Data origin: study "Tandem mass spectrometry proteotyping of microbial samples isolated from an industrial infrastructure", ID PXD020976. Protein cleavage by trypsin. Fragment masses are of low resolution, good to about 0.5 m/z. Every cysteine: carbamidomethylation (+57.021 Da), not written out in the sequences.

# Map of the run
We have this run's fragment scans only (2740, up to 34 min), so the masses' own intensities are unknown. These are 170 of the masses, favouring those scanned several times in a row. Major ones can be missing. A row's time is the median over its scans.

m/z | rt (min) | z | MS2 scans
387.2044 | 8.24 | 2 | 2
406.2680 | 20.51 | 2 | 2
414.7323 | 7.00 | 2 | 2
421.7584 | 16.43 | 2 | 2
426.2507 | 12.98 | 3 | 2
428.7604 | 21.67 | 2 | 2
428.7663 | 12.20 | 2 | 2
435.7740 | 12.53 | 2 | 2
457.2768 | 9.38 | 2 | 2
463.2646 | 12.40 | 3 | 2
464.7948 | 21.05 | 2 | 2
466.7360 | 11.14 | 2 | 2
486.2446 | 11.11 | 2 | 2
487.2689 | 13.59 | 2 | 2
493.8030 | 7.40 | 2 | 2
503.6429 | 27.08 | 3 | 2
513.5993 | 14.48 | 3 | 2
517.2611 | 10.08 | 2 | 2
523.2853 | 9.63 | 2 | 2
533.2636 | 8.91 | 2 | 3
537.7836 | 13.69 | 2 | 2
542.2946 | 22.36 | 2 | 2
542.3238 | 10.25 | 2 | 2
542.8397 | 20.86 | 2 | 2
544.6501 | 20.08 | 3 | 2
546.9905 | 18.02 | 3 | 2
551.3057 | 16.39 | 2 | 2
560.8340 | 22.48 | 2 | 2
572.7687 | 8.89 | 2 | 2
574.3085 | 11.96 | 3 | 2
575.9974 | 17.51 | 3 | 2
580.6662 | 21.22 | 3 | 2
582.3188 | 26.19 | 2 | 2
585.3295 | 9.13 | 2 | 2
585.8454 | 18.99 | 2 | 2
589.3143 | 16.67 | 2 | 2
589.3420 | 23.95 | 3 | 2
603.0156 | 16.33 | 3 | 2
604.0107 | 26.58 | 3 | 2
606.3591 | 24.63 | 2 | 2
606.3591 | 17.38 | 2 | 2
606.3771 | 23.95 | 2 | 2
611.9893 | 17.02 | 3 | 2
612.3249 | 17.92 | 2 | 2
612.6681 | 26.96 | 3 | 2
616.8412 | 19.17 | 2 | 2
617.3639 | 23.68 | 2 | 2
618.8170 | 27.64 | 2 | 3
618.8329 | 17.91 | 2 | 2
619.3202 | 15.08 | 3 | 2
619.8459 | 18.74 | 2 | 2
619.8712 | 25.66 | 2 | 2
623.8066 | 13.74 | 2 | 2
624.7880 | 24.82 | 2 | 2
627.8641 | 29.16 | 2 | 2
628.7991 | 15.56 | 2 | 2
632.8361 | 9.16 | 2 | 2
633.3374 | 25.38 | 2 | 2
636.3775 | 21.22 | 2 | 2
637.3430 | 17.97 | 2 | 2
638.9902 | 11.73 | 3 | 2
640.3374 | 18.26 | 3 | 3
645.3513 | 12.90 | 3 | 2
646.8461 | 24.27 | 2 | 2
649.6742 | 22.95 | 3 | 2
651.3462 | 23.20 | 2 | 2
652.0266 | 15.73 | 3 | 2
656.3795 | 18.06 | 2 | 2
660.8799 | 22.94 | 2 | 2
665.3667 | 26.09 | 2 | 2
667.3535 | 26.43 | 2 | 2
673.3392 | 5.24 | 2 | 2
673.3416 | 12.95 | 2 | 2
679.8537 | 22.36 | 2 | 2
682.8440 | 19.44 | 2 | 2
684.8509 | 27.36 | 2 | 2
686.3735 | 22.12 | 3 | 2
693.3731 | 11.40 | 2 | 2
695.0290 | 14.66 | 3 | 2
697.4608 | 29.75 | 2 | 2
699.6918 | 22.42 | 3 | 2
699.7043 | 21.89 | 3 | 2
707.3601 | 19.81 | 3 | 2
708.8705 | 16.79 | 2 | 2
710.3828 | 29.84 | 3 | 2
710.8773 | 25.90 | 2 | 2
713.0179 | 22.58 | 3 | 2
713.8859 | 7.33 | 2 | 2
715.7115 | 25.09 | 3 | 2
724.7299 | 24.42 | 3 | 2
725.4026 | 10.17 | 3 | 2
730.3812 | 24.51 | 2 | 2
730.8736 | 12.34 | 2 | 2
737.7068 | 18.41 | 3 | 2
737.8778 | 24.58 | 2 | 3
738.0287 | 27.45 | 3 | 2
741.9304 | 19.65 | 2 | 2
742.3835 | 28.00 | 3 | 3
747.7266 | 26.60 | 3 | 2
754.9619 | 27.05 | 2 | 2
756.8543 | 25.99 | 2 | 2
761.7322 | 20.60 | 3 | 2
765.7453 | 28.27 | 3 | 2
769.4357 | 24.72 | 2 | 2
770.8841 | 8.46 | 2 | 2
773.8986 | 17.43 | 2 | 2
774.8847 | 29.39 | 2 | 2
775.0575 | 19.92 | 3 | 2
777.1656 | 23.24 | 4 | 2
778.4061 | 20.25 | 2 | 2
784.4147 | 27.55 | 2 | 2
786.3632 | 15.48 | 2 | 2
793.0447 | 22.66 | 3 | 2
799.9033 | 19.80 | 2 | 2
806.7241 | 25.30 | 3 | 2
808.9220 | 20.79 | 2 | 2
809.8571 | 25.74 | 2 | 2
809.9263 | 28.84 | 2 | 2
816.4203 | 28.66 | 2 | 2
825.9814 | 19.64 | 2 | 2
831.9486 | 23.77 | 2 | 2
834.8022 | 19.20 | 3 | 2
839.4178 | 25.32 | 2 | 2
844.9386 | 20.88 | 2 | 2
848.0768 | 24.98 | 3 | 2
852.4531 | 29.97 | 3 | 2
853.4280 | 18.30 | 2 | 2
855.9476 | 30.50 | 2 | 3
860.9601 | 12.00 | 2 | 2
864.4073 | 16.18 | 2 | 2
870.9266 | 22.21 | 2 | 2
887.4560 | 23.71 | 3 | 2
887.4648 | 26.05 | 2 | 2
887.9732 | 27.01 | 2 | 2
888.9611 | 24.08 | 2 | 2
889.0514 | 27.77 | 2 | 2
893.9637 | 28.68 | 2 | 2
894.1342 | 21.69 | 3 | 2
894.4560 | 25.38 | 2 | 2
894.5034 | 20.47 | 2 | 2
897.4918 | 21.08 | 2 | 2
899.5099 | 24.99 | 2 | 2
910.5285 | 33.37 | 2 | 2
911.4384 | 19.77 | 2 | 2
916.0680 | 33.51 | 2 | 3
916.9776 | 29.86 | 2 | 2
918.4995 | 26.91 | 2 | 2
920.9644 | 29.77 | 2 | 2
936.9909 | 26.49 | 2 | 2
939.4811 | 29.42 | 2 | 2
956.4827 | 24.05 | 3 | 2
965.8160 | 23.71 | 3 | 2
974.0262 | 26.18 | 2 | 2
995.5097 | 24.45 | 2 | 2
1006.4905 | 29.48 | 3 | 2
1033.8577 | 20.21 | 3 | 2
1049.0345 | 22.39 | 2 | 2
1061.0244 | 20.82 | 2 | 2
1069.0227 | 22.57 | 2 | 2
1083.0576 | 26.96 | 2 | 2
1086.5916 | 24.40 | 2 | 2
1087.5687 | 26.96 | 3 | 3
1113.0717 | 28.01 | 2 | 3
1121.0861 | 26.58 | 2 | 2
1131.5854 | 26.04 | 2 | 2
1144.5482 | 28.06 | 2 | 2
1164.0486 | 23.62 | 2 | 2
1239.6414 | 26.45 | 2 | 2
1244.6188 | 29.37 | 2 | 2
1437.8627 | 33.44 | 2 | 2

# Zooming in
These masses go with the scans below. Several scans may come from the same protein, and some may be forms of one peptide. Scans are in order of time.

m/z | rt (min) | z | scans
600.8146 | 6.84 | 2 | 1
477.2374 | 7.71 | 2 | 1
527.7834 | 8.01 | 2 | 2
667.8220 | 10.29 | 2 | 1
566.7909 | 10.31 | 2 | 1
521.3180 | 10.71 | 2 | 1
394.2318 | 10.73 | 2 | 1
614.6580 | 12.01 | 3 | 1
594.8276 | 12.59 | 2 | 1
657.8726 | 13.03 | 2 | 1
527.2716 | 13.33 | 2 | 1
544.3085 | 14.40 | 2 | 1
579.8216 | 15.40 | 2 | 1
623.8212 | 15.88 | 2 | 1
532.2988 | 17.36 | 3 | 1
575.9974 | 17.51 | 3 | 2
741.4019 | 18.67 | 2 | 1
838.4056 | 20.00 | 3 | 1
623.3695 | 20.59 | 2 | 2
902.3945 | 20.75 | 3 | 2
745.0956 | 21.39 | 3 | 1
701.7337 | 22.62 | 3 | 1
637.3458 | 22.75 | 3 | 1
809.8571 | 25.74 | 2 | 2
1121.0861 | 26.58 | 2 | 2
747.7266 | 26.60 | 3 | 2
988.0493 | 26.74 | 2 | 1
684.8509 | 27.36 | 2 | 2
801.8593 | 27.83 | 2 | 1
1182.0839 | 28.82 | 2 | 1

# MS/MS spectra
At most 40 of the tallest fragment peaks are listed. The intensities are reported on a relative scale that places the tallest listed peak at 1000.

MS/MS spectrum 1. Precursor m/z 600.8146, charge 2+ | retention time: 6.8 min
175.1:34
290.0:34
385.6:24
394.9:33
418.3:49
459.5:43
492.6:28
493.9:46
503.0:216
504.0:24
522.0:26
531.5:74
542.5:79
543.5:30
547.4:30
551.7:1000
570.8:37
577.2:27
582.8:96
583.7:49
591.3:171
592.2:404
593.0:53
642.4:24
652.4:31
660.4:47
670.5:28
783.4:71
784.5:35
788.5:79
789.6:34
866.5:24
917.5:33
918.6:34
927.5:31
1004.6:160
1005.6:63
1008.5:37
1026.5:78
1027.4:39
Putative peptide: VPSEQEIKDR
Certainty: confident, 99%
From: 5-methyltetrahydropteroyltriglutamate--homocysteine S-methyltransferase (LEL_09810, A0A162LFQ0, Akanthomyces lecanii)
Ion assignments: 551.7 -> y9^2+ | 592.2 -> precursor-H2O^2+ | 503.0 -> y8^2+ | 1004.6 -> y8 | 788.5 -> y6 | 1026.5 -> b9 | 531.5 -> y4 | 783.4 -> b7 | 1005.6 -> y8 isotope | 418.3 -> y3 | 660.4 -> y5 | 1027.4 -> b9 isotope | 1008.5 -> b9-H2O | 784.5 -> b7 isotope | 789.6 -> y6 isotope | 175.1 -> y1 | 394.9 -> y6^2+ | 917.5 -> y7 | 652.4 -> b6-H2O | 670.5 -> b6

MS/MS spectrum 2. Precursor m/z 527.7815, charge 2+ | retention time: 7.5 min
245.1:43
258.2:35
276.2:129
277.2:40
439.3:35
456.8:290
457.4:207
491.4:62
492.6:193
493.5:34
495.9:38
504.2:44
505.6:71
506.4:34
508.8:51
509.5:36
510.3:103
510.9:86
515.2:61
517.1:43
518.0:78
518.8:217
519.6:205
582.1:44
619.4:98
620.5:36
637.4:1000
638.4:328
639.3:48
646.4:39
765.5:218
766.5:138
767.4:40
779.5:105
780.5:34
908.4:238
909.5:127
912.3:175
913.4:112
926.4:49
Putative peptide: AAFKPTYEK
Certainty: confident, 99%
From: 5-methyltetrahydropteroyltriglutamate--homocysteine S-methyltransferase (LEL_09810, A0A162LFQ0, Akanthomyces lecanii)
Ion assignments: 637.4 -> y5 | 638.4 -> y5 isotope | 456.8 -> y7^2+ | 908.4 -> b8 | 765.5 -> y6 | 518.8 -> precursor-H2O^2+ | 492.6 -> y8^2+ | 912.3 -> y7 | 766.5 -> y6 isotope | 276.2 -> y2 | 909.5 -> b8 isotope | 913.4 -> y7 isotope | 779.5 -> b7 | 619.4 -> y5-H2O | 515.2 -> b5 | 620.5 -> y5-H2O isotope | 439.3 -> y3 | 780.5 -> b7 isotope

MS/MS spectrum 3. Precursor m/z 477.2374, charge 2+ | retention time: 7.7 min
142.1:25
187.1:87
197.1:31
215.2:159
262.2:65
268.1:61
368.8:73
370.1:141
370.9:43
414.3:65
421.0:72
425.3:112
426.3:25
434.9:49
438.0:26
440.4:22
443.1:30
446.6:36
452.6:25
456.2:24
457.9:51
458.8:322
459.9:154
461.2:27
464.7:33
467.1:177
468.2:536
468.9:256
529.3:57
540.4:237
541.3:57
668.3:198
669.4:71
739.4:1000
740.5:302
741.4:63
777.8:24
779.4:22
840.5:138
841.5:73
Putative peptide: ITAQDYSR
Certainty: confident, 99%
From: 5-methyltetrahydropteroyltriglutamate--homocysteine S-methyltransferase (LEL_09810, A0A162LFQ0, Akanthomyces lecanii)
Ion assignments: 739.4 -> y6 | 468.2 -> precursor-H2O^2+ | 740.5 -> y6 isotope | 540.4 -> y4 | 668.3 -> y5 | 215.2 -> b2 | 370.1 -> y6^2+ | 840.5 -> y7 | 425.3 -> y3 | 187.1 -> a2 | 841.5 -> y7 isotope | 669.4 -> y5 isotope | 414.3 -> b4 | 262.2 -> y2 | 541.3 -> y4 isotope | 529.3 -> b5 | 197.1 -> b2-H2O | 426.3 -> y3 isotope | 779.4 -> b7

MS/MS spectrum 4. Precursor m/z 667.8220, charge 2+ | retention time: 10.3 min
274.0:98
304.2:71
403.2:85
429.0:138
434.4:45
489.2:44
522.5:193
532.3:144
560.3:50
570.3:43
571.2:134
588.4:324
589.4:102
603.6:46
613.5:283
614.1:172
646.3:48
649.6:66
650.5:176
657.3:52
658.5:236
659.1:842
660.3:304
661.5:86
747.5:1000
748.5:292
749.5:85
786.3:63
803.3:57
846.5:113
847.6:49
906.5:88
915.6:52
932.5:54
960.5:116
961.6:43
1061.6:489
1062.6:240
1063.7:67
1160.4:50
Putative peptide: LCTNVSGAEVER
Certainty: confident, 99%
From: mitochondrial processing peptidase (LEL_01164, A0A168KFD7, Akanthomyces lecanii)
Ion assignments: 747.5 -> y7 | 659.1 -> precursor-H2O^2+ | 1061.6 -> y10 | 588.4 -> b5 | 748.5 -> y7 isotope | 1062.6 -> y10 isotope | 522.5 -> y10-H2O^2+ | 532.3 -> y4 | 571.2 -> b5-NH3 | 960.5 -> y9 | 846.5 -> y8 | 589.4 -> b5 isotope | 274.0 -> b2 | 403.2 -> y3 | 304.2 -> y2 | 786.3 -> b8-NH3 | 803.3 -> b8 | 932.5 -> b9 | 657.3 -> b6-H2O | 560.3 -> a5 | 847.6 -> y8 isotope | 489.2 -> b4 | 570.3 -> b5-H2O | 961.6 -> y9 isotope

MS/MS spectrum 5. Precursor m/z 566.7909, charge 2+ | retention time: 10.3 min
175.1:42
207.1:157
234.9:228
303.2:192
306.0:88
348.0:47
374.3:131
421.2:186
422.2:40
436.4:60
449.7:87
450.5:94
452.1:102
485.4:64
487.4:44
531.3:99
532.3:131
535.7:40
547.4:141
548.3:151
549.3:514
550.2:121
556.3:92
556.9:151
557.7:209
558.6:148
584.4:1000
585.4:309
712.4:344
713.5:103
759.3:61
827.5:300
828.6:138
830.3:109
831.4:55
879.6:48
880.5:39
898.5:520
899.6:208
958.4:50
Putative peptide: YAADQPLAGAR
Certainty: confident, 99%
From: Adenosylhomocysteinase (LEL_03094, A0A162KTH1, Akanthomyces lecanii)
Ion assignments: 584.4 -> y6 | 898.5 -> y9 | 549.3 -> b5 | 712.4 -> y7 | 585.4 -> y6 isotope | 827.5 -> y8 | 557.7 -> precursor-H2O^2+ | 899.6 -> y9 isotope | 303.2 -> y3 | 421.2 -> b4 | 207.1 -> a2 | 828.6 -> y8 isotope | 374.3 -> y4 | 532.3 -> b5-NH3 | 550.2 -> b5 isotope | 830.3 -> b8 | 713.5 -> y7 isotope | 531.3 -> b5-H2O | 449.7 -> y9^2+ | 485.4 -> y10^2+ | 759.3 -> b7 | 831.4 -> b8 isotope | 958.4 -> b10 | 487.4 -> y5 | 175.1 -> y1 | 422.2 -> b4 isotope

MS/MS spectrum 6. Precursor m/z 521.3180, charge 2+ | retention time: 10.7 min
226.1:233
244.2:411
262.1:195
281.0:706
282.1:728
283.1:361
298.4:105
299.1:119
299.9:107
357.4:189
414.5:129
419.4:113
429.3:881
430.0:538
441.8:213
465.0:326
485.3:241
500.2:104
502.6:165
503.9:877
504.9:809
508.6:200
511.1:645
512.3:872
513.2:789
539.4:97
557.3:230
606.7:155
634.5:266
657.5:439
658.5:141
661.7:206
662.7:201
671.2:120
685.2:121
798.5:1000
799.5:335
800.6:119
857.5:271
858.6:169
Putative peptide: LASLGDKIPK
Certainty: confident, 99%
From: 5-methyltetrahydropteroyltriglutamate--homocysteine S-methyltransferase (LEL_09810, A0A162LFQ0, Akanthomyces lecanii)
Ion assignments: 798.5 -> b8 | 429.3 -> y8^2+ | 512.3 -> precursor-H2O^2+ | 657.5 -> y6 | 244.2 -> y2 or a3 | 799.5 -> b8 isotope | 465.0 -> y9^2+ | 857.5 -> y8 | 485.3 -> y4 | 226.1 -> y2-H2O | 557.3 -> b6 | 357.4 -> y3 or a4 | 858.6 -> y8 isotope | 658.5 -> y6 isotope | 685.2 -> b7 | 539.4 -> b6-H2O

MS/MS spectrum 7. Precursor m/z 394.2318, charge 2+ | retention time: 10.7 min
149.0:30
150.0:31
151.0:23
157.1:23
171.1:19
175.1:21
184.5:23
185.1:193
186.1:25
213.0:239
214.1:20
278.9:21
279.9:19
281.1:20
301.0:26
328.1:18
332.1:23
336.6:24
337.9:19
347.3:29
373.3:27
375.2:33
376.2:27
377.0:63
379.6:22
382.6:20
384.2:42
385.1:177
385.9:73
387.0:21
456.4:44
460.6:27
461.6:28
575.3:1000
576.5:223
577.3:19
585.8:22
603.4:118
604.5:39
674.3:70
Putative peptide: LVDLAEK
Certainty: tentative, 45%
Also possible: other (tentative, 55%)
From: mitochondrial processing peptidase (LEL_01164, A0A168KFD7, Akanthomyces lecanii), if the peptide is right
Ion assignments: 575.3 -> y5 | 213.0 -> b2 | 576.5 -> y5 isotope | 185.1 -> a2 | 385.1 -> precursor-H2O^2+ | 674.3 -> y6 | 347.3 -> y3

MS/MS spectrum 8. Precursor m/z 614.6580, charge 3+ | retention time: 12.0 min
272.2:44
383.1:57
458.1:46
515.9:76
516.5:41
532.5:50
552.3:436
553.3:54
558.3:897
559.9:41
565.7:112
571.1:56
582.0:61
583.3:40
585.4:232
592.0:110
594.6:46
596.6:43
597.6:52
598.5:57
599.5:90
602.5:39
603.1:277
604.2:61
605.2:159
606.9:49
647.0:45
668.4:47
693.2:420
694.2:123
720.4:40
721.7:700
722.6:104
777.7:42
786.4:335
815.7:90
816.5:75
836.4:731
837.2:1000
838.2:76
Putative peptide: AVTEGPASVKEQLEANAK
Certainty: confident, 98%
From: 5-methyltetrahydropteroyltriglutamate--homocysteine S-methyltransferase (LEL_09810, A0A162LFQ0, Akanthomyces lecanii)
Ion assignments: 558.3 -> y16^3+ | 836.4 -> y16^2+ | 721.7 -> y14^2+ | 693.2 -> y13^2+ | 786.4 -> y15^2+ | 565.7 -> y10^2+ | 599.5 -> b12^2+ | 515.9 -> y9^2+ | 383.1 -> b4-H2O | 458.1 -> b5 | 272.2 -> b3 | 720.4 -> b14^2+

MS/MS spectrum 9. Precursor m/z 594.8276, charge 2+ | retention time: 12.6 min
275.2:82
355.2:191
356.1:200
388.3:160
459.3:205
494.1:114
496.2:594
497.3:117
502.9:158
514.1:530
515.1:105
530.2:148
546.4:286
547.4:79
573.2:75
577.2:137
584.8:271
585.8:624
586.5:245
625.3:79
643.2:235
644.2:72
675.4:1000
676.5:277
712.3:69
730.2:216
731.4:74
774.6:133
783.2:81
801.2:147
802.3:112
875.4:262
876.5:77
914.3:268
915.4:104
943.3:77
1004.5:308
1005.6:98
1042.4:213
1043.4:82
Putative peptide: AIETVESAIQK
Certainty: confident, 99%
From: 5-methyltetrahydropteroyltriglutamate--homocysteine S-methyltransferase (LEL_09810, A0A162LFQ0, Akanthomyces lecanii)
Ion assignments: 675.4 -> y6 | 585.8 -> precursor-H2O^2+ | 496.2 -> b5-H2O | 514.1 -> b5 | 1004.5 -> y9 | 546.4 -> y5 | 676.5 -> y6 isotope | 914.3 -> b9 | 875.4 -> y8 | 643.2 -> b6 | 730.2 -> b7 | 1042.4 -> b10 | 459.3 -> y4 | 388.3 -> y3 | 502.9 -> y9^2+ | 801.2 -> b8 | 497.3 -> b5-H2O isotope | 515.1 -> b5 isotope | 915.4 -> b9 isotope | 1005.6 -> y9 isotope | 275.2 -> y2 | 1043.4 -> b10 isotope | 783.2 -> b8-H2O | 625.3 -> b6-H2O | 547.4 -> y5 isotope | 876.5 -> y8 isotope | 731.4 -> b7 isotope | 644.2 -> b6 isotope | 712.3 -> b7-H2O

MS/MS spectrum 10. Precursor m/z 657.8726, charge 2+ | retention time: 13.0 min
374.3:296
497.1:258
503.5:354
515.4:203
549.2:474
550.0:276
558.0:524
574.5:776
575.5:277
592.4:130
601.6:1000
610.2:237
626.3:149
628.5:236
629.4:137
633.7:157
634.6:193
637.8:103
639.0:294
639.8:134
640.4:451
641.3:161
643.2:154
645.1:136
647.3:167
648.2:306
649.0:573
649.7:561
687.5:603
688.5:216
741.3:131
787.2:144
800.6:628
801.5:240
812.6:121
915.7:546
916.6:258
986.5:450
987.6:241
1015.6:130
Putative peptide: ISQADLLAEAKR
Certainty: confident, 99%
From: 5-methyltetrahydropteroyltriglutamate--homocysteine S-methyltransferase (LEL_09810, A0A162LFQ0, Akanthomyces lecanii)
Ion assignments: 601.6 -> y11^2+ | 574.5 -> y5 | 800.6 -> y7 | 687.5 -> y6 | 649.0 -> precursor-H2O^2+ | 915.7 -> y8 | 558.0 -> y10^2+ | 986.5 -> y9 | 503.5 -> y4 | 374.3 -> y3 | 575.5 -> y5 isotope | 916.6 -> y8 isotope | 987.6 -> y9 isotope | 801.5 -> y7 isotope | 628.5 -> b6 | 688.5 -> y6 isotope | 515.4 -> b5 | 812.6 -> b8

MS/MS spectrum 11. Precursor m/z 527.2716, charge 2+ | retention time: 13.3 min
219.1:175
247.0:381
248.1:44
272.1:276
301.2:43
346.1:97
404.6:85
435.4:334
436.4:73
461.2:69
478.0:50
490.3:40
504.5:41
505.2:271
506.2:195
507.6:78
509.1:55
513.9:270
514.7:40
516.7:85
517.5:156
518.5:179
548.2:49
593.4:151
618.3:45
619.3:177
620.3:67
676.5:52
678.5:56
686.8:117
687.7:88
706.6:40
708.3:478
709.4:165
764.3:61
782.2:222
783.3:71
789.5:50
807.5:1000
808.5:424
Putative peptide: VFVDSAYPR
Certainty: confident, 99%
From: 5-methyltetrahydropteroyltriglutamate--homocysteine S-methyltransferase (LEL_09810, A0A162LFQ0, Akanthomyces lecanii)
Ion assignments: 807.5 -> y7 | 708.3 -> y6 | 808.5 -> y7 isotope | 247.0 -> b2 | 435.4 -> y3 | 272.1 -> y2 | 782.2 -> b7 | 518.5 -> precursor-H2O^2+ | 619.3 -> b6 | 219.1 -> a2 | 709.4 -> y6 isotope | 593.4 -> y5 | 346.1 -> b3 | 436.4 -> y3 isotope | 783.3 -> b7 isotope | 461.2 -> b4 | 620.3 -> b6 isotope | 764.3 -> b7-H2O | 478.0 -> y8^2+ | 789.5 -> y7-H2O | 548.2 -> b5

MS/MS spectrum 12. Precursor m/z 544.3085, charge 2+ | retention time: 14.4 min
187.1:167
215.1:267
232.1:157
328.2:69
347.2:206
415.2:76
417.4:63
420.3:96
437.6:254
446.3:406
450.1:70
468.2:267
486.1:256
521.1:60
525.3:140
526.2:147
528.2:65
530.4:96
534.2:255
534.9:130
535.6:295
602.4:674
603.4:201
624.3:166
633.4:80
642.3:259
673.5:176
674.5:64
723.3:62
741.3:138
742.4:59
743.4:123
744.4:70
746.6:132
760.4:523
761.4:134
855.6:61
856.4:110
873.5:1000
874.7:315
Putative peptide: TILSAGVVDGR
Certainty: confident, 99%
From: 5-methyltetrahydropteroyltriglutamate--homocysteine S-methyltransferase (LEL_09810, A0A162LFQ0, Akanthomyces lecanii)
Ion assignments: 873.5 -> y9 | 602.4 -> y6 | 760.4 -> y8 | 446.3 -> y4 | 874.7 -> y9 isotope | 535.6 -> precursor-H2O^2+ | 468.2 -> b5-H2O | 215.1 -> b2 | 642.3 -> b7 | 486.1 -> b5 | 347.2 -> y3 | 603.4 -> y6 isotope | 673.5 -> y7 | 187.1 -> a2 | 624.3 -> b7-H2O | 232.1 -> y2 | 525.3 -> b6-H2O | 741.3 -> b8 | 761.4 -> y8 isotope | 743.4 -> y8-NH3 | 856.4 -> b9 | 415.2 -> b4 | 744.4 -> y8-NH3 isotope | 328.2 -> b3 | 528.2 -> y5-NH3 | 674.5 -> y7 isotope | 723.3 -> b8-H2O

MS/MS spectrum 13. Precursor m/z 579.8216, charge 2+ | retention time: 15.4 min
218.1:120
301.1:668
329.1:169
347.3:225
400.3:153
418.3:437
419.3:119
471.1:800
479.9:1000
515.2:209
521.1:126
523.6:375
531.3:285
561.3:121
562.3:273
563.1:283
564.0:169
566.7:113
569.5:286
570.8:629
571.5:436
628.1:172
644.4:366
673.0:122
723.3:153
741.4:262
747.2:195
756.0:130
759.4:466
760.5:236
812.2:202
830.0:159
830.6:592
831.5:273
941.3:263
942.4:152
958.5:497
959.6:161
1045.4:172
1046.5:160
Compared with scan 10, the neutral mass is about 156.10 Da lighter. The peaks in common include scan 10's b5 and b6. Shifted by that mass: that scan's y3 to 218.1 (y2 here), y4 to 347.3 (y3 here), y5 to 418.3 (y4 here), y6 to 531.3 (y5 here), y7 to 644.4 (y6 here).
Putative peptide: ISQADLLAEAK
Certainty: confident, 99%
From: 5-methyltetrahydropteroyltriglutamate--homocysteine S-methyltransferase (LEL_09810, A0A162LFQ0, Akanthomyces lecanii)
Ion assignments: 479.9 -> y9^2+ | 301.1 -> a3 | 570.8 -> precursor-H2O^2+ | 830.6 -> y8 | 958.5 -> y9 | 759.4 -> y7 | 418.3 -> y4 | 523.6 -> y10^2+ | 644.4 -> y6 | 531.3 -> y5 | 831.5 -> y8 isotope | 941.3 -> b9 | 741.4 -> b7 | 760.5 -> y7 isotope | 347.3 -> y3 | 515.2 -> b5 | 1045.4 -> y10 | 628.1 -> b6 | 329.1 -> b3 | 959.6 -> y9 isotope | 400.3 -> b4 | 723.3 -> b7-H2O | 942.4 -> b9 isotope | 218.1 -> y2 | 419.3 -> y4 isotope

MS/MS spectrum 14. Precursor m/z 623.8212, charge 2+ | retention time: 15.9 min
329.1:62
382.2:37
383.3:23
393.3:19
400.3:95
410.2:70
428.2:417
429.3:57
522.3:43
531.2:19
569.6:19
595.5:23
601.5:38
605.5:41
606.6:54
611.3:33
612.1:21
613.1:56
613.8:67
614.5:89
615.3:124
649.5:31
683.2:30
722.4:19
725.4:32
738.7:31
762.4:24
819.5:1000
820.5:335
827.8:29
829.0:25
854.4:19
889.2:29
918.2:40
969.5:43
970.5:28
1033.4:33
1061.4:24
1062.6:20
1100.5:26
Putative peptide: GGVDVPSLEM[Oxidation]VK
Certainty: confident, 99%
From: 5-methyltetrahydropteroyltriglutamate--homocysteine S-methyltransferase (LEL_09810, A0A162LFQ0, Akanthomyces lecanii)
Ion assignments: 819.5 -> y7 | 428.2 -> b5 | 820.5 -> y7 isotope | 400.3 -> a5 | 614.5 -> precursor-H2O^2+ | 329.1 -> b4 | 429.3 -> b5 isotope | 522.3 -> y4 | 1033.4 -> y9 | 725.4 -> b8 | 1100.5 -> b11 | 595.5 -> y11^2+ | 854.4 -> b9

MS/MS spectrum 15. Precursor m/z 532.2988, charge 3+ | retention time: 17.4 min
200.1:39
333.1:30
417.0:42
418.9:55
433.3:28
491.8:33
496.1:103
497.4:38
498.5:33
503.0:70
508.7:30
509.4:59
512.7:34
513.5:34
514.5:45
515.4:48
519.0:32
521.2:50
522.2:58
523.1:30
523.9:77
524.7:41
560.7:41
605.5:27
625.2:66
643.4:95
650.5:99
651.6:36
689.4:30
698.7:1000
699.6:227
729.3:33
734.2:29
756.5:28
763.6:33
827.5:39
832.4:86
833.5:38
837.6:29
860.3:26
Putative peptide: no reliable match

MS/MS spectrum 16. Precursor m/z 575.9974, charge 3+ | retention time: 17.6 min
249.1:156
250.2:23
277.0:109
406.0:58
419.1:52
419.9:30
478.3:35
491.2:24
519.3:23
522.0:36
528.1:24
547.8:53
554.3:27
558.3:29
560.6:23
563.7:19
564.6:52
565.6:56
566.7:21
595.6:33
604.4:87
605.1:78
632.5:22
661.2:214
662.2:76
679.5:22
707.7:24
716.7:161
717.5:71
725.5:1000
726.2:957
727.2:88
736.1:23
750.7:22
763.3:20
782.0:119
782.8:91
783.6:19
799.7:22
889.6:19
Putative peptide: unknown

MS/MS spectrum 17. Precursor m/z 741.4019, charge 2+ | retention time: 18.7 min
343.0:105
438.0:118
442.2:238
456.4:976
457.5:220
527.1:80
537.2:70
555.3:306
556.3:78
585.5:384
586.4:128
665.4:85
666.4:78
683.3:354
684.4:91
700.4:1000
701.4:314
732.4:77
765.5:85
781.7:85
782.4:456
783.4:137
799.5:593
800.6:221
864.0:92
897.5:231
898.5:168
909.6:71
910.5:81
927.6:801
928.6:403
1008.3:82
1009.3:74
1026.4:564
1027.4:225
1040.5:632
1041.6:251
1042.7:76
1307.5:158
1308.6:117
Putative peptide: AGVDVIQVDEPALR
Certainty: confident, 99%
From: 5-methyltetrahydropteroyltriglutamate--homocysteine S-methyltransferase (LEL_09810, A0A162LFQ0, Akanthomyces lecanii)
Ion assignments: 700.4 -> y6 | 456.4 -> y4 | 927.6 -> y8 | 1040.5 -> y9 | 799.5 -> y7 | 1026.4 -> b10 | 782.4 -> b8 | 928.6 -> y8 isotope | 585.5 -> y5 | 683.3 -> b7 | 701.4 -> y6 isotope | 555.3 -> b6 | 1041.6 -> y9 isotope | 442.2 -> b5 | 897.5 -> b9 | 1027.4 -> b10 isotope | 800.6 -> y7 isotope | 457.5 -> y4 isotope | 898.5 -> b9 isotope | 1307.5 -> b13 | 783.4 -> b8 isotope | 586.4 -> y5 isotope | 1308.6 -> b13 isotope | 343.0 -> b4 | 684.4 -> b7 isotope | 765.5 -> b8-NH3 | 665.4 -> b7-H2O | 1008.3 -> b10-H2O | 910.5 -> y8-NH3 | 527.1 -> a6 | 556.3 -> b6 isotope | 732.4 -> precursor-H2O^2+ | 909.6 -> y8-H2O | 537.2 -> b6-H2O

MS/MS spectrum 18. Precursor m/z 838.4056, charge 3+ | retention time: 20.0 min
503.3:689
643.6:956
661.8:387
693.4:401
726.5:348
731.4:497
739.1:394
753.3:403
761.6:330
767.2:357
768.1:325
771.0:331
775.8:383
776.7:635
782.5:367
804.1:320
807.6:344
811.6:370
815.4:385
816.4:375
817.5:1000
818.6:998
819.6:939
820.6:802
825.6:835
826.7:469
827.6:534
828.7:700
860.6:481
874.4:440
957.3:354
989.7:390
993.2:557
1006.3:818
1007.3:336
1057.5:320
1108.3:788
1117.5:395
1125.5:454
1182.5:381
Putative peptide: GEITEAEYDKFIEKEIDDNVR
Certainty: fairly confident, 90%
From: 5-methyltetrahydropteroyltriglutamate--homocysteine S-methyltransferase (LEL_09810, A0A162LFQ0, Akanthomyces lecanii)
Ion assignments: 1006.3 -> b17^2+ | 503.3 -> y4 | 827.6 -> b14^2+ | 731.4 -> y6 | 860.6 -> y7 | 753.3 -> y12^2+ | 1117.5 -> y9 | 957.3 -> y15^2+ | 1057.5 -> y17^2+

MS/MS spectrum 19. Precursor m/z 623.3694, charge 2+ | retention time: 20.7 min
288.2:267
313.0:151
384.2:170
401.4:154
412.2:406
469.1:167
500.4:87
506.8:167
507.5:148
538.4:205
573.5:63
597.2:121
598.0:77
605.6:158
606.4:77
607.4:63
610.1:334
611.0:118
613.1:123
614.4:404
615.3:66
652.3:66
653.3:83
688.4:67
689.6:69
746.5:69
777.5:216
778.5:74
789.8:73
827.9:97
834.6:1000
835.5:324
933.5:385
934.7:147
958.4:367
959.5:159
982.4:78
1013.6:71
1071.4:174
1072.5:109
Putative peptide: no peptide assigned

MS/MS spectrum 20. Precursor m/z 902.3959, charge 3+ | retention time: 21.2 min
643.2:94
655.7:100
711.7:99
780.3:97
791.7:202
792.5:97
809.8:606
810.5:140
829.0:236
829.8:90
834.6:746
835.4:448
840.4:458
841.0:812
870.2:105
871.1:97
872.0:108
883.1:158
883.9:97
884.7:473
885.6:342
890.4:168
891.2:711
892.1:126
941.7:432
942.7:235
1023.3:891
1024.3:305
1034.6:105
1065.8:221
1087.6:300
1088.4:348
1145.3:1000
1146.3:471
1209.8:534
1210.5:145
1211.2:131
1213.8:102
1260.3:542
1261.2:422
Putative peptide: GETEDEYNWCLEQQLSAFKDDK
Certainty: fairly confident, 90%
From: Adenosylhomocysteinase (LEL_03094, A0A162KTH1, Akanthomyces lecanii)
Ion assignments: 1145.3 -> y18^2+ | 1023.3 -> y16^2+ | 1260.3 -> y20^2+ | 1209.8 -> y19^2+ | 884.7 -> y14^2+ | 840.4 -> y20^3+ | 941.7 -> y15^2+ | 1087.6 -> y17^2+ | 791.7 -> y13^2+ | 883.1 -> b14-H2O^2+ | 810.5 -> y7 | 1034.6 -> y9-NH3 | 1213.8 -> b20-H2O^2+ | 711.7 -> y12^2+ | 643.2 -> b6-H2O

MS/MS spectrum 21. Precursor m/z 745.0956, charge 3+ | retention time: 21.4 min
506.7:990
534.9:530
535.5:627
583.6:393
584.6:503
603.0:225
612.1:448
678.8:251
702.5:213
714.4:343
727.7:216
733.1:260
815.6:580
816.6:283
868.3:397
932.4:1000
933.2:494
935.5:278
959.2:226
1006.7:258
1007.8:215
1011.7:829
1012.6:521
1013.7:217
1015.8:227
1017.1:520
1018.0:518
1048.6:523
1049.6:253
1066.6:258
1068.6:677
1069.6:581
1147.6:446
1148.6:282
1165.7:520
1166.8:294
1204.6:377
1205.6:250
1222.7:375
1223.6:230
Putative peptide: EAGIETRPVLVGPVTFLHLGK
Certainty: confident, 99%
From: 5-methyltetrahydropteroyltriglutamate--homocysteine S-methyltransferase (LEL_09810, A0A162LFQ0, Akanthomyces lecanii)
Ion assignments: 932.4 -> y17^2+ | 1011.7 -> y9 | 1068.6 -> y10 | 1069.6 -> y10 isotope | 815.6 -> y7 | 534.9 -> y10^2+ | 1012.6 -> y9 isotope | 1017.1 -> y19^2+ | 1165.7 -> b11 | 584.6 -> y11^2+ | 612.1 -> b12^2+ | 583.6 -> b11^2+ | 1222.7 -> b12 | 714.4 -> y6 | 1166.8 -> b11 isotope | 816.6 -> y7 isotope | 935.5 -> b9-H2O | 1006.7 -> b19-H2O^2+ | 1066.6 -> b10 | 678.8 -> y19^3+ | 1223.6 -> b12 isotope | 1015.8 -> b19^2+ | 959.2 -> b18^2+ | 603.0 -> b12-H2O^2+ | 702.5 -> y20^3+

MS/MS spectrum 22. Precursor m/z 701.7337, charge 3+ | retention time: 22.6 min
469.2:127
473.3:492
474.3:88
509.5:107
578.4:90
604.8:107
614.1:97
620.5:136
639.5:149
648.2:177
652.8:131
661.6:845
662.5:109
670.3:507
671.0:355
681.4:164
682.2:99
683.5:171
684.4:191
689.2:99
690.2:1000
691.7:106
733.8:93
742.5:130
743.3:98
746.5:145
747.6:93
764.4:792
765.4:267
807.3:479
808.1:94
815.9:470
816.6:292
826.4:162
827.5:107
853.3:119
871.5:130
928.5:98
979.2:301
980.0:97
Putative peptide: KLNLPLFPTTTIGSFPQTK
Certainty: fairly confident, 90%
From: 5-methyltetrahydropteroyltriglutamate--homocysteine S-methyltransferase (LEL_09810, A0A162LFQ0, Akanthomyces lecanii)
Ion assignments: 690.2 -> b13-H2O^2+ | 661.6 -> b12-H2O^2+ or b6-H2O | 764.4 -> y7 | 670.3 -> b12^2+ | 473.3 -> y4 | 815.9 -> b15^2+ | 979.2 -> b18^2+ | 765.4 -> y7 isotope | 826.4 -> b7 | 639.5 -> y12^2+ | 620.5 -> y5 | 742.5 -> b14^2+ | 469.2 -> b4 | 827.5 -> b7 isotope | 928.5 -> b17^2+ | 614.1 -> b11^2+ | 474.3 -> y4 isotope

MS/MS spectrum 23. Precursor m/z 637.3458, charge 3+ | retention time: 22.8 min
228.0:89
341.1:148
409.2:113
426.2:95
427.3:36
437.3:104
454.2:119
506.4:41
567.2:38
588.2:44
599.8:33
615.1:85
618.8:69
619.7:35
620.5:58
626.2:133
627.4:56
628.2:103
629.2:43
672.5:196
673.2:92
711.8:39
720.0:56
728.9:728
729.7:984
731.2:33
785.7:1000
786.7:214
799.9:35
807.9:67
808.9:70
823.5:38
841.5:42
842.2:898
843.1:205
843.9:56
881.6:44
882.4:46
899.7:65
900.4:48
Putative peptide: LNLILDDGGDLTSLVHSK
Certainty: fairly confident, 90%
From: Adenosylhomocysteinase (LEL_03094, A0A162KTH1, Akanthomyces lecanii)
Ion assignments: 785.7 -> y15^2+ | 842.2 -> y16^2+ | 728.9 -> y14^2+ | 672.5 -> y13^2+ | 341.1 -> b3 | 454.2 -> b4 | 437.3 -> b4-NH3 | 426.2 -> a4 | 228.0 -> b2 | 615.1 -> y12^2+ | 882.4 -> b17^2+ | 711.8 -> b14-H2O^2+ | 567.2 -> b5

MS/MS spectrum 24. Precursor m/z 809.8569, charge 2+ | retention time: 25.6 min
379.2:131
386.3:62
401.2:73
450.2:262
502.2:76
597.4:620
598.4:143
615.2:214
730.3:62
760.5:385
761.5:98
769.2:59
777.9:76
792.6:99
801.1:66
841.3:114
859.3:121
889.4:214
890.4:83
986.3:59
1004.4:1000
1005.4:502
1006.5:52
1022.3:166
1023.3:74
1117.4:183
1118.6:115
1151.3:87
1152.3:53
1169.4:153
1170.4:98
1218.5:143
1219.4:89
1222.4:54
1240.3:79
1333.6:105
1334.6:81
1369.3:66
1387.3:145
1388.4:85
Putative peptide: DGLDTIDQ[Deamidated]YFAM[Oxidation]GR
Certainty: confident, 99%
From: 5-methyltetrahydropteroyltriglutamate--homocysteine S-methyltransferase (LEL_09810, A0A162LFQ0, Akanthomyces lecanii)
Ion assignments: 1004.4 -> y8 | 597.4 -> y5 | 1005.4 -> y8 isotope | 760.5 -> y6 | 450.2 -> y4 | 889.4 -> y7 | 615.2 -> b6 | 1117.4 -> y9 | 1022.3 -> b9 | 1169.4 -> b10 | 1218.5 -> y10 | 598.4 -> y5 isotope | 379.2 -> y3 | 859.3 -> b8 | 1118.6 -> y9 isotope | 841.3 -> b8-H2O | 1333.6 -> y11 | 761.5 -> y6 isotope | 1170.4 -> b10 isotope | 1219.4 -> y10 isotope | 890.4 -> y7 isotope | 1334.6 -> y11 isotope | 502.2 -> b5 | 1023.3 -> b9 isotope | 401.2 -> b4 | 730.3 -> b7 | 986.3 -> y8-H2O | 1222.4 -> b11-H2O

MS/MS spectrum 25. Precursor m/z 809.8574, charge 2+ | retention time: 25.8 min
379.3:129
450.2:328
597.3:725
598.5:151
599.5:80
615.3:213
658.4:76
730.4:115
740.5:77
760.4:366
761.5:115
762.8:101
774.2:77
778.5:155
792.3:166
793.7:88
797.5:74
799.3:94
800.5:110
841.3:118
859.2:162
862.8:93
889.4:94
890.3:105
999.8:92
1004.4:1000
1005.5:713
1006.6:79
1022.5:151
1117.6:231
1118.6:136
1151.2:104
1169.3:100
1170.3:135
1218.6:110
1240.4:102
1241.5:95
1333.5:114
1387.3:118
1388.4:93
The same precursor as scan 24 and at about the same time. The peaks in common include that scan's y4, y5, y6, y7, y8, y9, y10 and y11.
Putative peptide: DGLDTIDQ[Deamidated]YFAM[Oxidation]GR
Certainty: confident, 99%
From: 5-methyltetrahydropteroyltriglutamate--homocysteine S-methyltransferase (LEL_09810, A0A162LFQ0, Akanthomyces lecanii)
Ion assignments: 1004.4 -> y8 | 597.3 -> y5 | 1005.5 -> y8 isotope | 760.4 -> y6 | 450.2 -> y4 | 1117.6 -> y9 | 615.3 -> b6 | 1022.5 -> b9 | 1118.6 -> y9 isotope | 379.3 -> y3 | 730.4 -> b7 | 761.5 -> y6 isotope | 1333.5 -> y11 | 1218.6 -> y10 | 1240.4 -> b11 | 1241.5 -> b11 isotope | 889.4 -> y7 | 658.4 -> y11-H2O^2+

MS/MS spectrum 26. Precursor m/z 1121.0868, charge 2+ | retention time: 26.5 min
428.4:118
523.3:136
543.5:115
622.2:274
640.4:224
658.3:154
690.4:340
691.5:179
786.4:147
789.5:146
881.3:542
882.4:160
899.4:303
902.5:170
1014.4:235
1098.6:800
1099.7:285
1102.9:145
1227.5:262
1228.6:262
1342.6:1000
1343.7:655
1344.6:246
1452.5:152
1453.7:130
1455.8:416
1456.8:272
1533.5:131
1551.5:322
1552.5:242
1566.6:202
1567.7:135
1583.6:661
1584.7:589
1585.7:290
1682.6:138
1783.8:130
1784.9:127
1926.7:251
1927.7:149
Putative peptide: EAGAETVQIDEPVLVFDLPAK
Certainty: confident, 99%
From: 5-methyltetrahydropteroyltriglutamate--homocysteine S-methyltransferase (LEL_09810, A0A162LFQ0, Akanthomyces lecanii)
Ion assignments: 1342.6 -> y12 | 1098.6 -> y10 | 1583.6 -> y14 | 1343.7 -> y12 isotope | 1584.7 -> y14 isotope | 881.3 -> b9-H2O | 1455.8 -> y13 | 690.4 -> y6 | 1551.5 -> b15 | 899.4 -> b9 | 1099.7 -> y10 isotope | 1456.8 -> y13 isotope | 1227.5 -> y11 | 1926.7 -> b18 | 1552.5 -> b15 isotope | 1014.4 -> b10 | 1566.6 -> y14-NH3 | 691.5 -> y6 isotope | 902.5 -> y8 | 658.3 -> b7 | 1452.5 -> b14 | 1927.7 -> b18 isotope | 786.4 -> b8 | 789.5 -> y7 | 1682.6 -> y15 | 1567.7 -> y14-NH3 isotope | 1533.5 -> b15-H2O | 1453.7 -> b14 isotope | 1783.8 -> y16 | 1784.9 -> y16 isotope | 428.4 -> y4 | 543.5 -> y5

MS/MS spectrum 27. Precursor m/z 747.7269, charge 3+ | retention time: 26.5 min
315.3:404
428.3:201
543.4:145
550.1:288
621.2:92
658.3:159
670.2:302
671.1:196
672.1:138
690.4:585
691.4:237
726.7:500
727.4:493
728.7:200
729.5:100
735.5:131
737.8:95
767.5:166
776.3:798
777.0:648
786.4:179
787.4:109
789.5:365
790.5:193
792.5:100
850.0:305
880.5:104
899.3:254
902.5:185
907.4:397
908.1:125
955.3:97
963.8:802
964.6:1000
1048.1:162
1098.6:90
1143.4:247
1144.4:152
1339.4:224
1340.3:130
Same neutral mass as scan 26, at another charge and at about the same time. Shared peaks include that scan's b8, b9, y4, y5, y6, y7, y8 and y10.
Putative peptide: EAGAETVQIDEPVLVFDLPAK
Certainty: confident, 99%
From: 5-methyltetrahydropteroyltriglutamate--homocysteine S-methyltransferase (LEL_09810, A0A162LFQ0, Akanthomyces lecanii)
Ion assignments: 963.8 -> b18^2+ | 776.3 -> b15^2+ | 690.4 -> y6 | 726.7 -> b14^2+ | 315.3 -> y3 | 907.4 -> b17^2+ | 789.5 -> y7 | 850.0 -> b16^2+ | 670.2 -> b13^2+ | 550.1 -> y10^2+ | 899.3 -> b9 | 1143.4 -> b11 | 691.4 -> y6 isotope | 428.3 -> y4 | 790.5 -> y7 isotope | 902.5 -> y8 | 786.4 -> b8 | 767.5 -> b15-H2O^2+ | 658.3 -> b7 | 1144.4 -> b11 isotope | 543.4 -> y5 | 787.4 -> b8 isotope | 792.5 -> y14^2+ | 621.2 -> b12^2+ | 1098.6 -> y10

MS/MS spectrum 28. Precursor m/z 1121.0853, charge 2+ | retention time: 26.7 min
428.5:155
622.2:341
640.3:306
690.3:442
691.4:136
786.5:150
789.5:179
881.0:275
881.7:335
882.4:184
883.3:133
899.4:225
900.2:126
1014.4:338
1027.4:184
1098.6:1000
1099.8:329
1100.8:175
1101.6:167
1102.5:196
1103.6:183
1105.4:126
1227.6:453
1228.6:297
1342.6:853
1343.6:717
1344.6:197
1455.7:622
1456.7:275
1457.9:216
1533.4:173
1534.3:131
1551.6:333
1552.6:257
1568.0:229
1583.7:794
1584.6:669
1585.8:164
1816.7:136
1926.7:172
The same neutral mass as scan 27, in a different charge state and at about the same time. The peaks in common include scan 27's b9, y6, y7 and y10.
Putative peptide: EAGAETVQIDEPVLVFDLPAK
Certainty: fairly confident, 90%
From: 5-methyltetrahydropteroyltriglutamate--homocysteine S-methyltransferase (LEL_09810, A0A162LFQ0, Akanthomyces lecanii)
Ion assignments: 1098.6 -> y10 | 1342.6 -> y12 | 1583.7 -> y14 | 1343.6 -> y12 isotope | 1584.6 -> y14 isotope | 1455.7 -> y13 | 1227.6 -> y11 | 690.3 -> y6 | 1014.4 -> b10 | 1099.8 -> y10 isotope | 640.3 -> b7-H2O | 1228.6 -> y11 isotope | 1456.7 -> y13 isotope | 899.4 -> b9 | 789.5 -> y7 | 691.4 -> y6 isotope | 900.2 -> b9 isotope

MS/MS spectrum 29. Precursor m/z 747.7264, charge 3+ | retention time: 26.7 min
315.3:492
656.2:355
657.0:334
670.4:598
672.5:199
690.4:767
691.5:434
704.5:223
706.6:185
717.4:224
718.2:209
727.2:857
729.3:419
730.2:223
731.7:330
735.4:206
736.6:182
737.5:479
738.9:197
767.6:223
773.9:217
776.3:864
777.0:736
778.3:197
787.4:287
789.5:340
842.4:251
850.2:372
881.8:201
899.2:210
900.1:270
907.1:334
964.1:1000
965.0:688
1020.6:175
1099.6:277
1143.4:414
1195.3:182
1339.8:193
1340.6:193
Same precursor as scan 27 and at about the same time. Shared peaks include that scan's b13^2+, b14^2+, b15^2+, b16^2+, b18^2+, y3, y6 and y7.
Putative peptide: EAGAETVQIDEPVLVFDLPAK
Certainty: fairly confident, 90%
From: 5-methyltetrahydropteroyltriglutamate--homocysteine S-methyltransferase (LEL_09810, A0A162LFQ0, Akanthomyces lecanii)
Ion assignments: 964.1 -> b18^2+ | 776.3 -> b15^2+ | 727.2 -> b14^2+ | 690.4 -> y6 | 670.4 -> b13^2+ | 315.3 -> y3 | 691.5 -> y6 isotope | 1143.4 -> b11 | 850.2 -> b16^2+ | 789.5 -> y7 | 842.4 -> y15^2+ | 767.6 -> b15-H2O^2+ | 1339.8 -> b13

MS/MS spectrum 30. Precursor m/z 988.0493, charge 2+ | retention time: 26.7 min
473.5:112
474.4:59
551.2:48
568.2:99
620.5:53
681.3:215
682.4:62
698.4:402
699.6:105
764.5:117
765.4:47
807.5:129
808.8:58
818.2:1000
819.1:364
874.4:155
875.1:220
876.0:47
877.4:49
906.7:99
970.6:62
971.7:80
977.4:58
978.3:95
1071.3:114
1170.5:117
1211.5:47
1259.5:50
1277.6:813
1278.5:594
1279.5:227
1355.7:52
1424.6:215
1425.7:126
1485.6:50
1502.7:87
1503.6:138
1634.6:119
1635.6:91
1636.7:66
Compared with scan 22, this peptide measures about 128.10 Da lighter. Shared peaks include scan 22's y4, y5 and y7. Moved by the same mass: that scan's b7 to 698.4 (b6 here).
Putative peptide: LNLPLFPTTTIGSFPQTK
Certainty: confident, 99%
From: 5-methyltetrahydropteroyltriglutamate--homocysteine S-methyltransferase (LEL_09810, A0A162LFQ0, Akanthomyces lecanii)
Ion assignments: 818.2 -> y15^2+ | 1277.6 -> y12 | 1278.5 -> y12 isotope | 698.4 -> b6 | 681.3 -> b6-NH3 | 1424.6 -> y13 | 874.4 -> y16^2+ | 1425.7 -> y13 isotope | 1634.6 -> y15 | 764.5 -> y7 | 473.5 -> y4 | 978.3 -> y9 | 1635.6 -> y15 isotope | 1502.7 -> b14 | 682.4 -> b6-NH3 isotope | 808.8 -> y15-H2O^2+ | 620.5 -> y5 | 1355.7 -> b13 | 1485.6 -> b14-NH3 | 1259.5 -> y12-H2O | 877.4 -> y8 | 551.2 -> b5 | 765.4 -> y7 isotope | 1211.5 -> b11

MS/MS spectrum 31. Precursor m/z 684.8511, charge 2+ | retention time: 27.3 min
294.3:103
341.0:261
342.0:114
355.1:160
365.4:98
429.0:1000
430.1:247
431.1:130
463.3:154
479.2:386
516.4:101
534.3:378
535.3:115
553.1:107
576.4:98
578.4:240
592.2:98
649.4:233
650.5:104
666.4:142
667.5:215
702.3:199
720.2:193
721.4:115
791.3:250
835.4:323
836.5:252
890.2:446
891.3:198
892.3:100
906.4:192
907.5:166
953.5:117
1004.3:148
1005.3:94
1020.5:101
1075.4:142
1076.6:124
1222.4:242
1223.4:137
Putative peptide: DAYLAWAVNAFK
Certainty: confident, 99%
From: 5-methyltetrahydropteroyltriglutamate--homocysteine S-methyltransferase (LEL_09810, A0A162LFQ0, Akanthomyces lecanii)
Ion assignments: 890.2 -> b8 | 479.2 -> y4 | 534.3 -> b5 | 835.4 -> y7 | 791.3 -> b7 | 1222.4 -> b11 | 578.4 -> y5 | 649.4 -> y6 | 702.3 -> b6-H2O | 891.3 -> b8 isotope | 720.2 -> b6 | 906.4 -> y8 | 463.3 -> b4 | 1004.3 -> b9 | 1075.4 -> b10 | 1223.4 -> b11 isotope | 535.3 -> b5 isotope | 721.4 -> b6 isotope | 650.5 -> y6 isotope | 294.3 -> y2 | 516.4 -> b5-H2O | 365.4 -> y3 | 1005.3 -> b9 isotope

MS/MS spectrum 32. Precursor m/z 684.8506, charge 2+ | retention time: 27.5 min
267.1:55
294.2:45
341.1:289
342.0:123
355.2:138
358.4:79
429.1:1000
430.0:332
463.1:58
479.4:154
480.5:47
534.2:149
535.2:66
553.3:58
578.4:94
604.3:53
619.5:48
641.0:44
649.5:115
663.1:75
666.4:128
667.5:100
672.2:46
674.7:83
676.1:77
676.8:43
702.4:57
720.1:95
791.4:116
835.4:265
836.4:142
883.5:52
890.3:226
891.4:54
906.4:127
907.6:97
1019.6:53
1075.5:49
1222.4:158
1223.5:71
The same precursor as scan 31 and at about the same time. Recurring here: scan 31's b10, b11, y2, y4, y5, y6, y7 and y8.
Putative peptide: DAYLAWAVNAFK
Certainty: confident, 99%
From: 5-methyltetrahydropteroyltriglutamate--homocysteine S-methyltransferase (LEL_09810, A0A162LFQ0, Akanthomyces lecanii)
Ion assignments: 835.4 -> y7 | 890.3 -> b8 | 1222.4 -> b11 | 479.4 -> y4 | 534.2 -> b5 | 836.4 -> y7 isotope | 906.4 -> y8 | 791.4 -> b7 | 649.5 -> y6 | 720.1 -> b6 | 578.4 -> y5 | 1223.5 -> b11 isotope | 535.2 -> b5 isotope | 463.1 -> b4 | 702.4 -> b6-H2O | 891.4 -> b8 isotope | 1019.6 -> y9 | 1075.5 -> b10 | 480.5 -> y4 isotope | 294.2 -> y2

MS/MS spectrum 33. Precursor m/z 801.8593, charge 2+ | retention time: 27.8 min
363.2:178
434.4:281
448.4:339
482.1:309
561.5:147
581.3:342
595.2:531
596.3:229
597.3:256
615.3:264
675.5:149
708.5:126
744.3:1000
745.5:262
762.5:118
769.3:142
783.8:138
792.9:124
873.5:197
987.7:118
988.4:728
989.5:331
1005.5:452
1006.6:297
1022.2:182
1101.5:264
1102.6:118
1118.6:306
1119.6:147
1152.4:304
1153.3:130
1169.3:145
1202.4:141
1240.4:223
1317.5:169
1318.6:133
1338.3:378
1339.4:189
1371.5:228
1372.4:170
Relative to scan 24, the neutral mass is about 16.00 Da lighter. The peaks in common include that scan's b6, b9 and b10. Shifted by that mass: that scan's y3 to 363.2, y4 to 434.4, y5 to 581.3, y6 to 744.3, y7 to 873.5.
Putative peptide: DGLDTIDQ[Deamidated]YFAMGR
Certainty: confident, 98%
From: 5-methyltetrahydropteroyltriglutamate--homocysteine S-methyltransferase (LEL_09810, A0A162LFQ0, Akanthomyces lecanii)
Ion assignments: 744.3 -> y6 | 988.4 -> y8 | 581.3 -> y5 | 989.5 -> y8 isotope | 1152.4 -> b10-NH3 | 434.4 -> y4 | 615.3 -> b6 | 1101.5 -> y9 | 745.5 -> y6 isotope | 597.3 -> b6-H2O | 1371.5 -> b12 | 1240.4 -> b11 | 873.5 -> y7 | 1022.2 -> b9 | 363.2 -> y3 | 1372.4 -> b12 isotope | 1317.5 -> y11 | 1169.3 -> b10 | 1202.4 -> y10 | 1318.6 -> y11 isotope | 1153.3 -> b10-NH3 isotope | 792.9 -> precursor-H2O^2+ | 1102.6 -> y9 isotope

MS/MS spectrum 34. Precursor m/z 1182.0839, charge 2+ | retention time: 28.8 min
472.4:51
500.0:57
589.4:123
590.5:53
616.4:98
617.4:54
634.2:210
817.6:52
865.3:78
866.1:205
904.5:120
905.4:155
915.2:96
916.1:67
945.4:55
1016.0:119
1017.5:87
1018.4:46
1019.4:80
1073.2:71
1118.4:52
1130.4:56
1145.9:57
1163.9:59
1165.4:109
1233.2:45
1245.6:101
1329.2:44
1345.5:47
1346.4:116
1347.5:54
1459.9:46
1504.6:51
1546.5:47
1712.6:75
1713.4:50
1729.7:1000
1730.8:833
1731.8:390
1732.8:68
Putative peptide: AFNSDVPQCVDILSDILQNSK
Certainty: confident, 99%
From: mitochondrial processing peptidase (LEL_01164, A0A168KFD7, Akanthomyces lecanii)
Ion assignments: 1729.7 -> y15 | 1730.8 -> y15 isotope | 634.2 -> b6 | 589.4 -> y5 | 904.5 -> y8 | 1016.0 -> y18^2+ | 1346.4 -> b12 | 1245.6 -> y11 | 616.4 -> b6-H2O | 915.2 -> y16^2+ | 1017.5 -> y9 | 1019.4 -> b9 | 865.3 -> y15^2+ | 1073.2 -> y19^2+ | 1130.4 -> y10 | 1347.5 -> b12 isotope | 590.5 -> y5 isotope | 817.6 -> y7 | 1118.4 -> b10 | 1504.6 -> y13 | 1546.5 -> b14 | 1459.9 -> b13 | 1018.4 -> y9 isotope

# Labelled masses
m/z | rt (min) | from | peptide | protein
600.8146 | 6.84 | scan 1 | VPSEQEIKDR | 5-methyltetrahydropteroyltriglutamate--homocysteine S-methyltransferase (A0A162LFQ0)
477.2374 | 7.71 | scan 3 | ITAQDYSR | 5-methyltetrahydropteroyltriglutamate--homocysteine S-methyltransferase (A0A162LFQ0)
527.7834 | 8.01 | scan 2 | AAFKPTYEK | 5-methyltetrahydropteroyltriglutamate--homocysteine S-methyltransferase (A0A162LFQ0)
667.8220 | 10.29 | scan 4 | LCTNVSGAEVER | mitochondrial processing peptidase (A0A168KFD7)
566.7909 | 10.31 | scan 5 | YAADQPLAGAR | Adenosylhomocysteinase (A0A162KTH1)
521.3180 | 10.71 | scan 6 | LASLGDKIPK | 5-methyltetrahydropteroyltriglutamate--homocysteine S-methyltransferase (A0A162LFQ0)
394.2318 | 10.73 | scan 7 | LVDLAEK (only a guess) | mitochondrial processing peptidase (A0A168KFD7), if the peptide is right
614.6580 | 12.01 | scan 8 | AVTEGPASVKEQLEANAK | 5-methyltetrahydropteroyltriglutamate--homocysteine S-methyltransferase (A0A162LFQ0)
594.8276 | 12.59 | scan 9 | AIETVESAIQK | 5-methyltetrahydropteroyltriglutamate--homocysteine S-methyltransferase (A0A162LFQ0)
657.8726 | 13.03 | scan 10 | ISQADLLAEAKR | 5-methyltetrahydropteroyltriglutamate--homocysteine S-methyltransferase (A0A162LFQ0)
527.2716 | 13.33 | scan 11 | VFVDSAYPR | 5-methyltetrahydropteroyltriglutamate--homocysteine S-methyltransferase (A0A162LFQ0)
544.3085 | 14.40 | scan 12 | TILSAGVVDGR | 5-methyltetrahydropteroyltriglutamate--homocysteine S-methyltransferase (A0A162LFQ0)
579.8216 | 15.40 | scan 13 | ISQADLLAEAK | 5-methyltetrahydropteroyltriglutamate--homocysteine S-methyltransferase (A0A162LFQ0)
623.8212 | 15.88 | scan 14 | GGVDVPSLEM[Oxidation]VK | 5-methyltetrahydropteroyltriglutamate--homocysteine S-methyltransferase (A0A162LFQ0)
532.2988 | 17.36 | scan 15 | not assigned | -
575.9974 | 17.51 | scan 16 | not assigned | -
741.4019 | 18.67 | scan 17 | AGVDVIQVDEPALR | 5-methyltetrahydropteroyltriglutamate--homocysteine S-methyltransferase (A0A162LFQ0)
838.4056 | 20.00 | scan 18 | GEITEAEYDKFIEKEIDDNVR | 5-methyltetrahydropteroyltriglutamate--homocysteine S-methyltransferase (A0A162LFQ0)
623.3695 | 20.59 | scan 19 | not assigned | -
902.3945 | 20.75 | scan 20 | GETEDEYNWCLEQQLSAFKDDK | Adenosylhomocysteinase (A0A162KTH1)
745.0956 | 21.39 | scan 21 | EAGIETRPVLVGPVTFLHLGK | 5-methyltetrahydropteroyltriglutamate--homocysteine S-methyltransferase (A0A162LFQ0)
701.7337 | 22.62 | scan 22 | KLNLPLFPTTTIGSFPQTK | 5-methyltetrahydropteroyltriglutamate--homocysteine S-methyltransferase (A0A162LFQ0)
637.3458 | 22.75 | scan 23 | LNLILDDGGDLTSLVHSK | Adenosylhomocysteinase (A0A162KTH1)
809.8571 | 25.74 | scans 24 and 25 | DGLDTIDQ[Deamidated]YFAM[Oxidation]GR | 5-methyltetrahydropteroyltriglutamate--homocysteine S-methyltransferase (A0A162LFQ0)
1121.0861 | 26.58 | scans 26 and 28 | EAGAETVQIDEPVLVFDLPAK | 5-methyltetrahydropteroyltriglutamate--homocysteine S-methyltransferase (A0A162LFQ0)
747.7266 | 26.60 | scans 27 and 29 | EAGAETVQIDEPVLVFDLPAK | 5-methyltetrahydropteroyltriglutamate--homocysteine S-methyltransferase (A0A162LFQ0)
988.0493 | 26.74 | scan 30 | LNLPLFPTTTIGSFPQTK | 5-methyltetrahydropteroyltriglutamate--homocysteine S-methyltransferase (A0A162LFQ0)
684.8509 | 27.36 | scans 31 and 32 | DAYLAWAVNAFK | 5-methyltetrahydropteroyltriglutamate--homocysteine S-methyltransferase (A0A162LFQ0)
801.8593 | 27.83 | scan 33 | DGLDTIDQ[Deamidated]YFAMGR | 5-methyltetrahydropteroyltriglutamate--homocysteine S-methyltransferase (A0A162LFQ0)
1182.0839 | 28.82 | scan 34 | AFNSDVPQCVDILSDILQNSK | mitochondrial processing peptidase (A0A168KFD7)

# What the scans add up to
- Scans 1, 2, 3, 6, 8, 9, 10, 11, 12, 13, 14, 17, 18, 21, 22, 24, 25, 26, 27, 28, 29, 30, 31, 32 and 33: 19 peptides of 5-methyltetrahydropteroyltriglutamate--homocysteine S-methyltransferase (LEL_09810, A0A162LFQ0, Akanthomyces lecanii). These scans cover residues 30-41, 86-99, 104-115, 151-171, 200-220, 223-241, 287-297, 307-317, 368-385, 408-415, 429-447, 459-479, 600-613, 625-636, 686-694 and 708-717 of its 766 residues.
- Scans 4 and 34: 2 peptides of mitochondrial processing peptidase (LEL_01164, A0A168KFD7, Akanthomyces lecanii). These scans cover residues 127-147 and 374-385 of its 474 residues. Scan 7 may belong here too.
- Scans 5, 20 and 23: 3 peptides of Adenosylhomocysteinase (LEL_03094, A0A162KTH1, Akanthomyces lecanii). These scans cover residues 40-50, 105-126 and 128-145 of its 449 residues.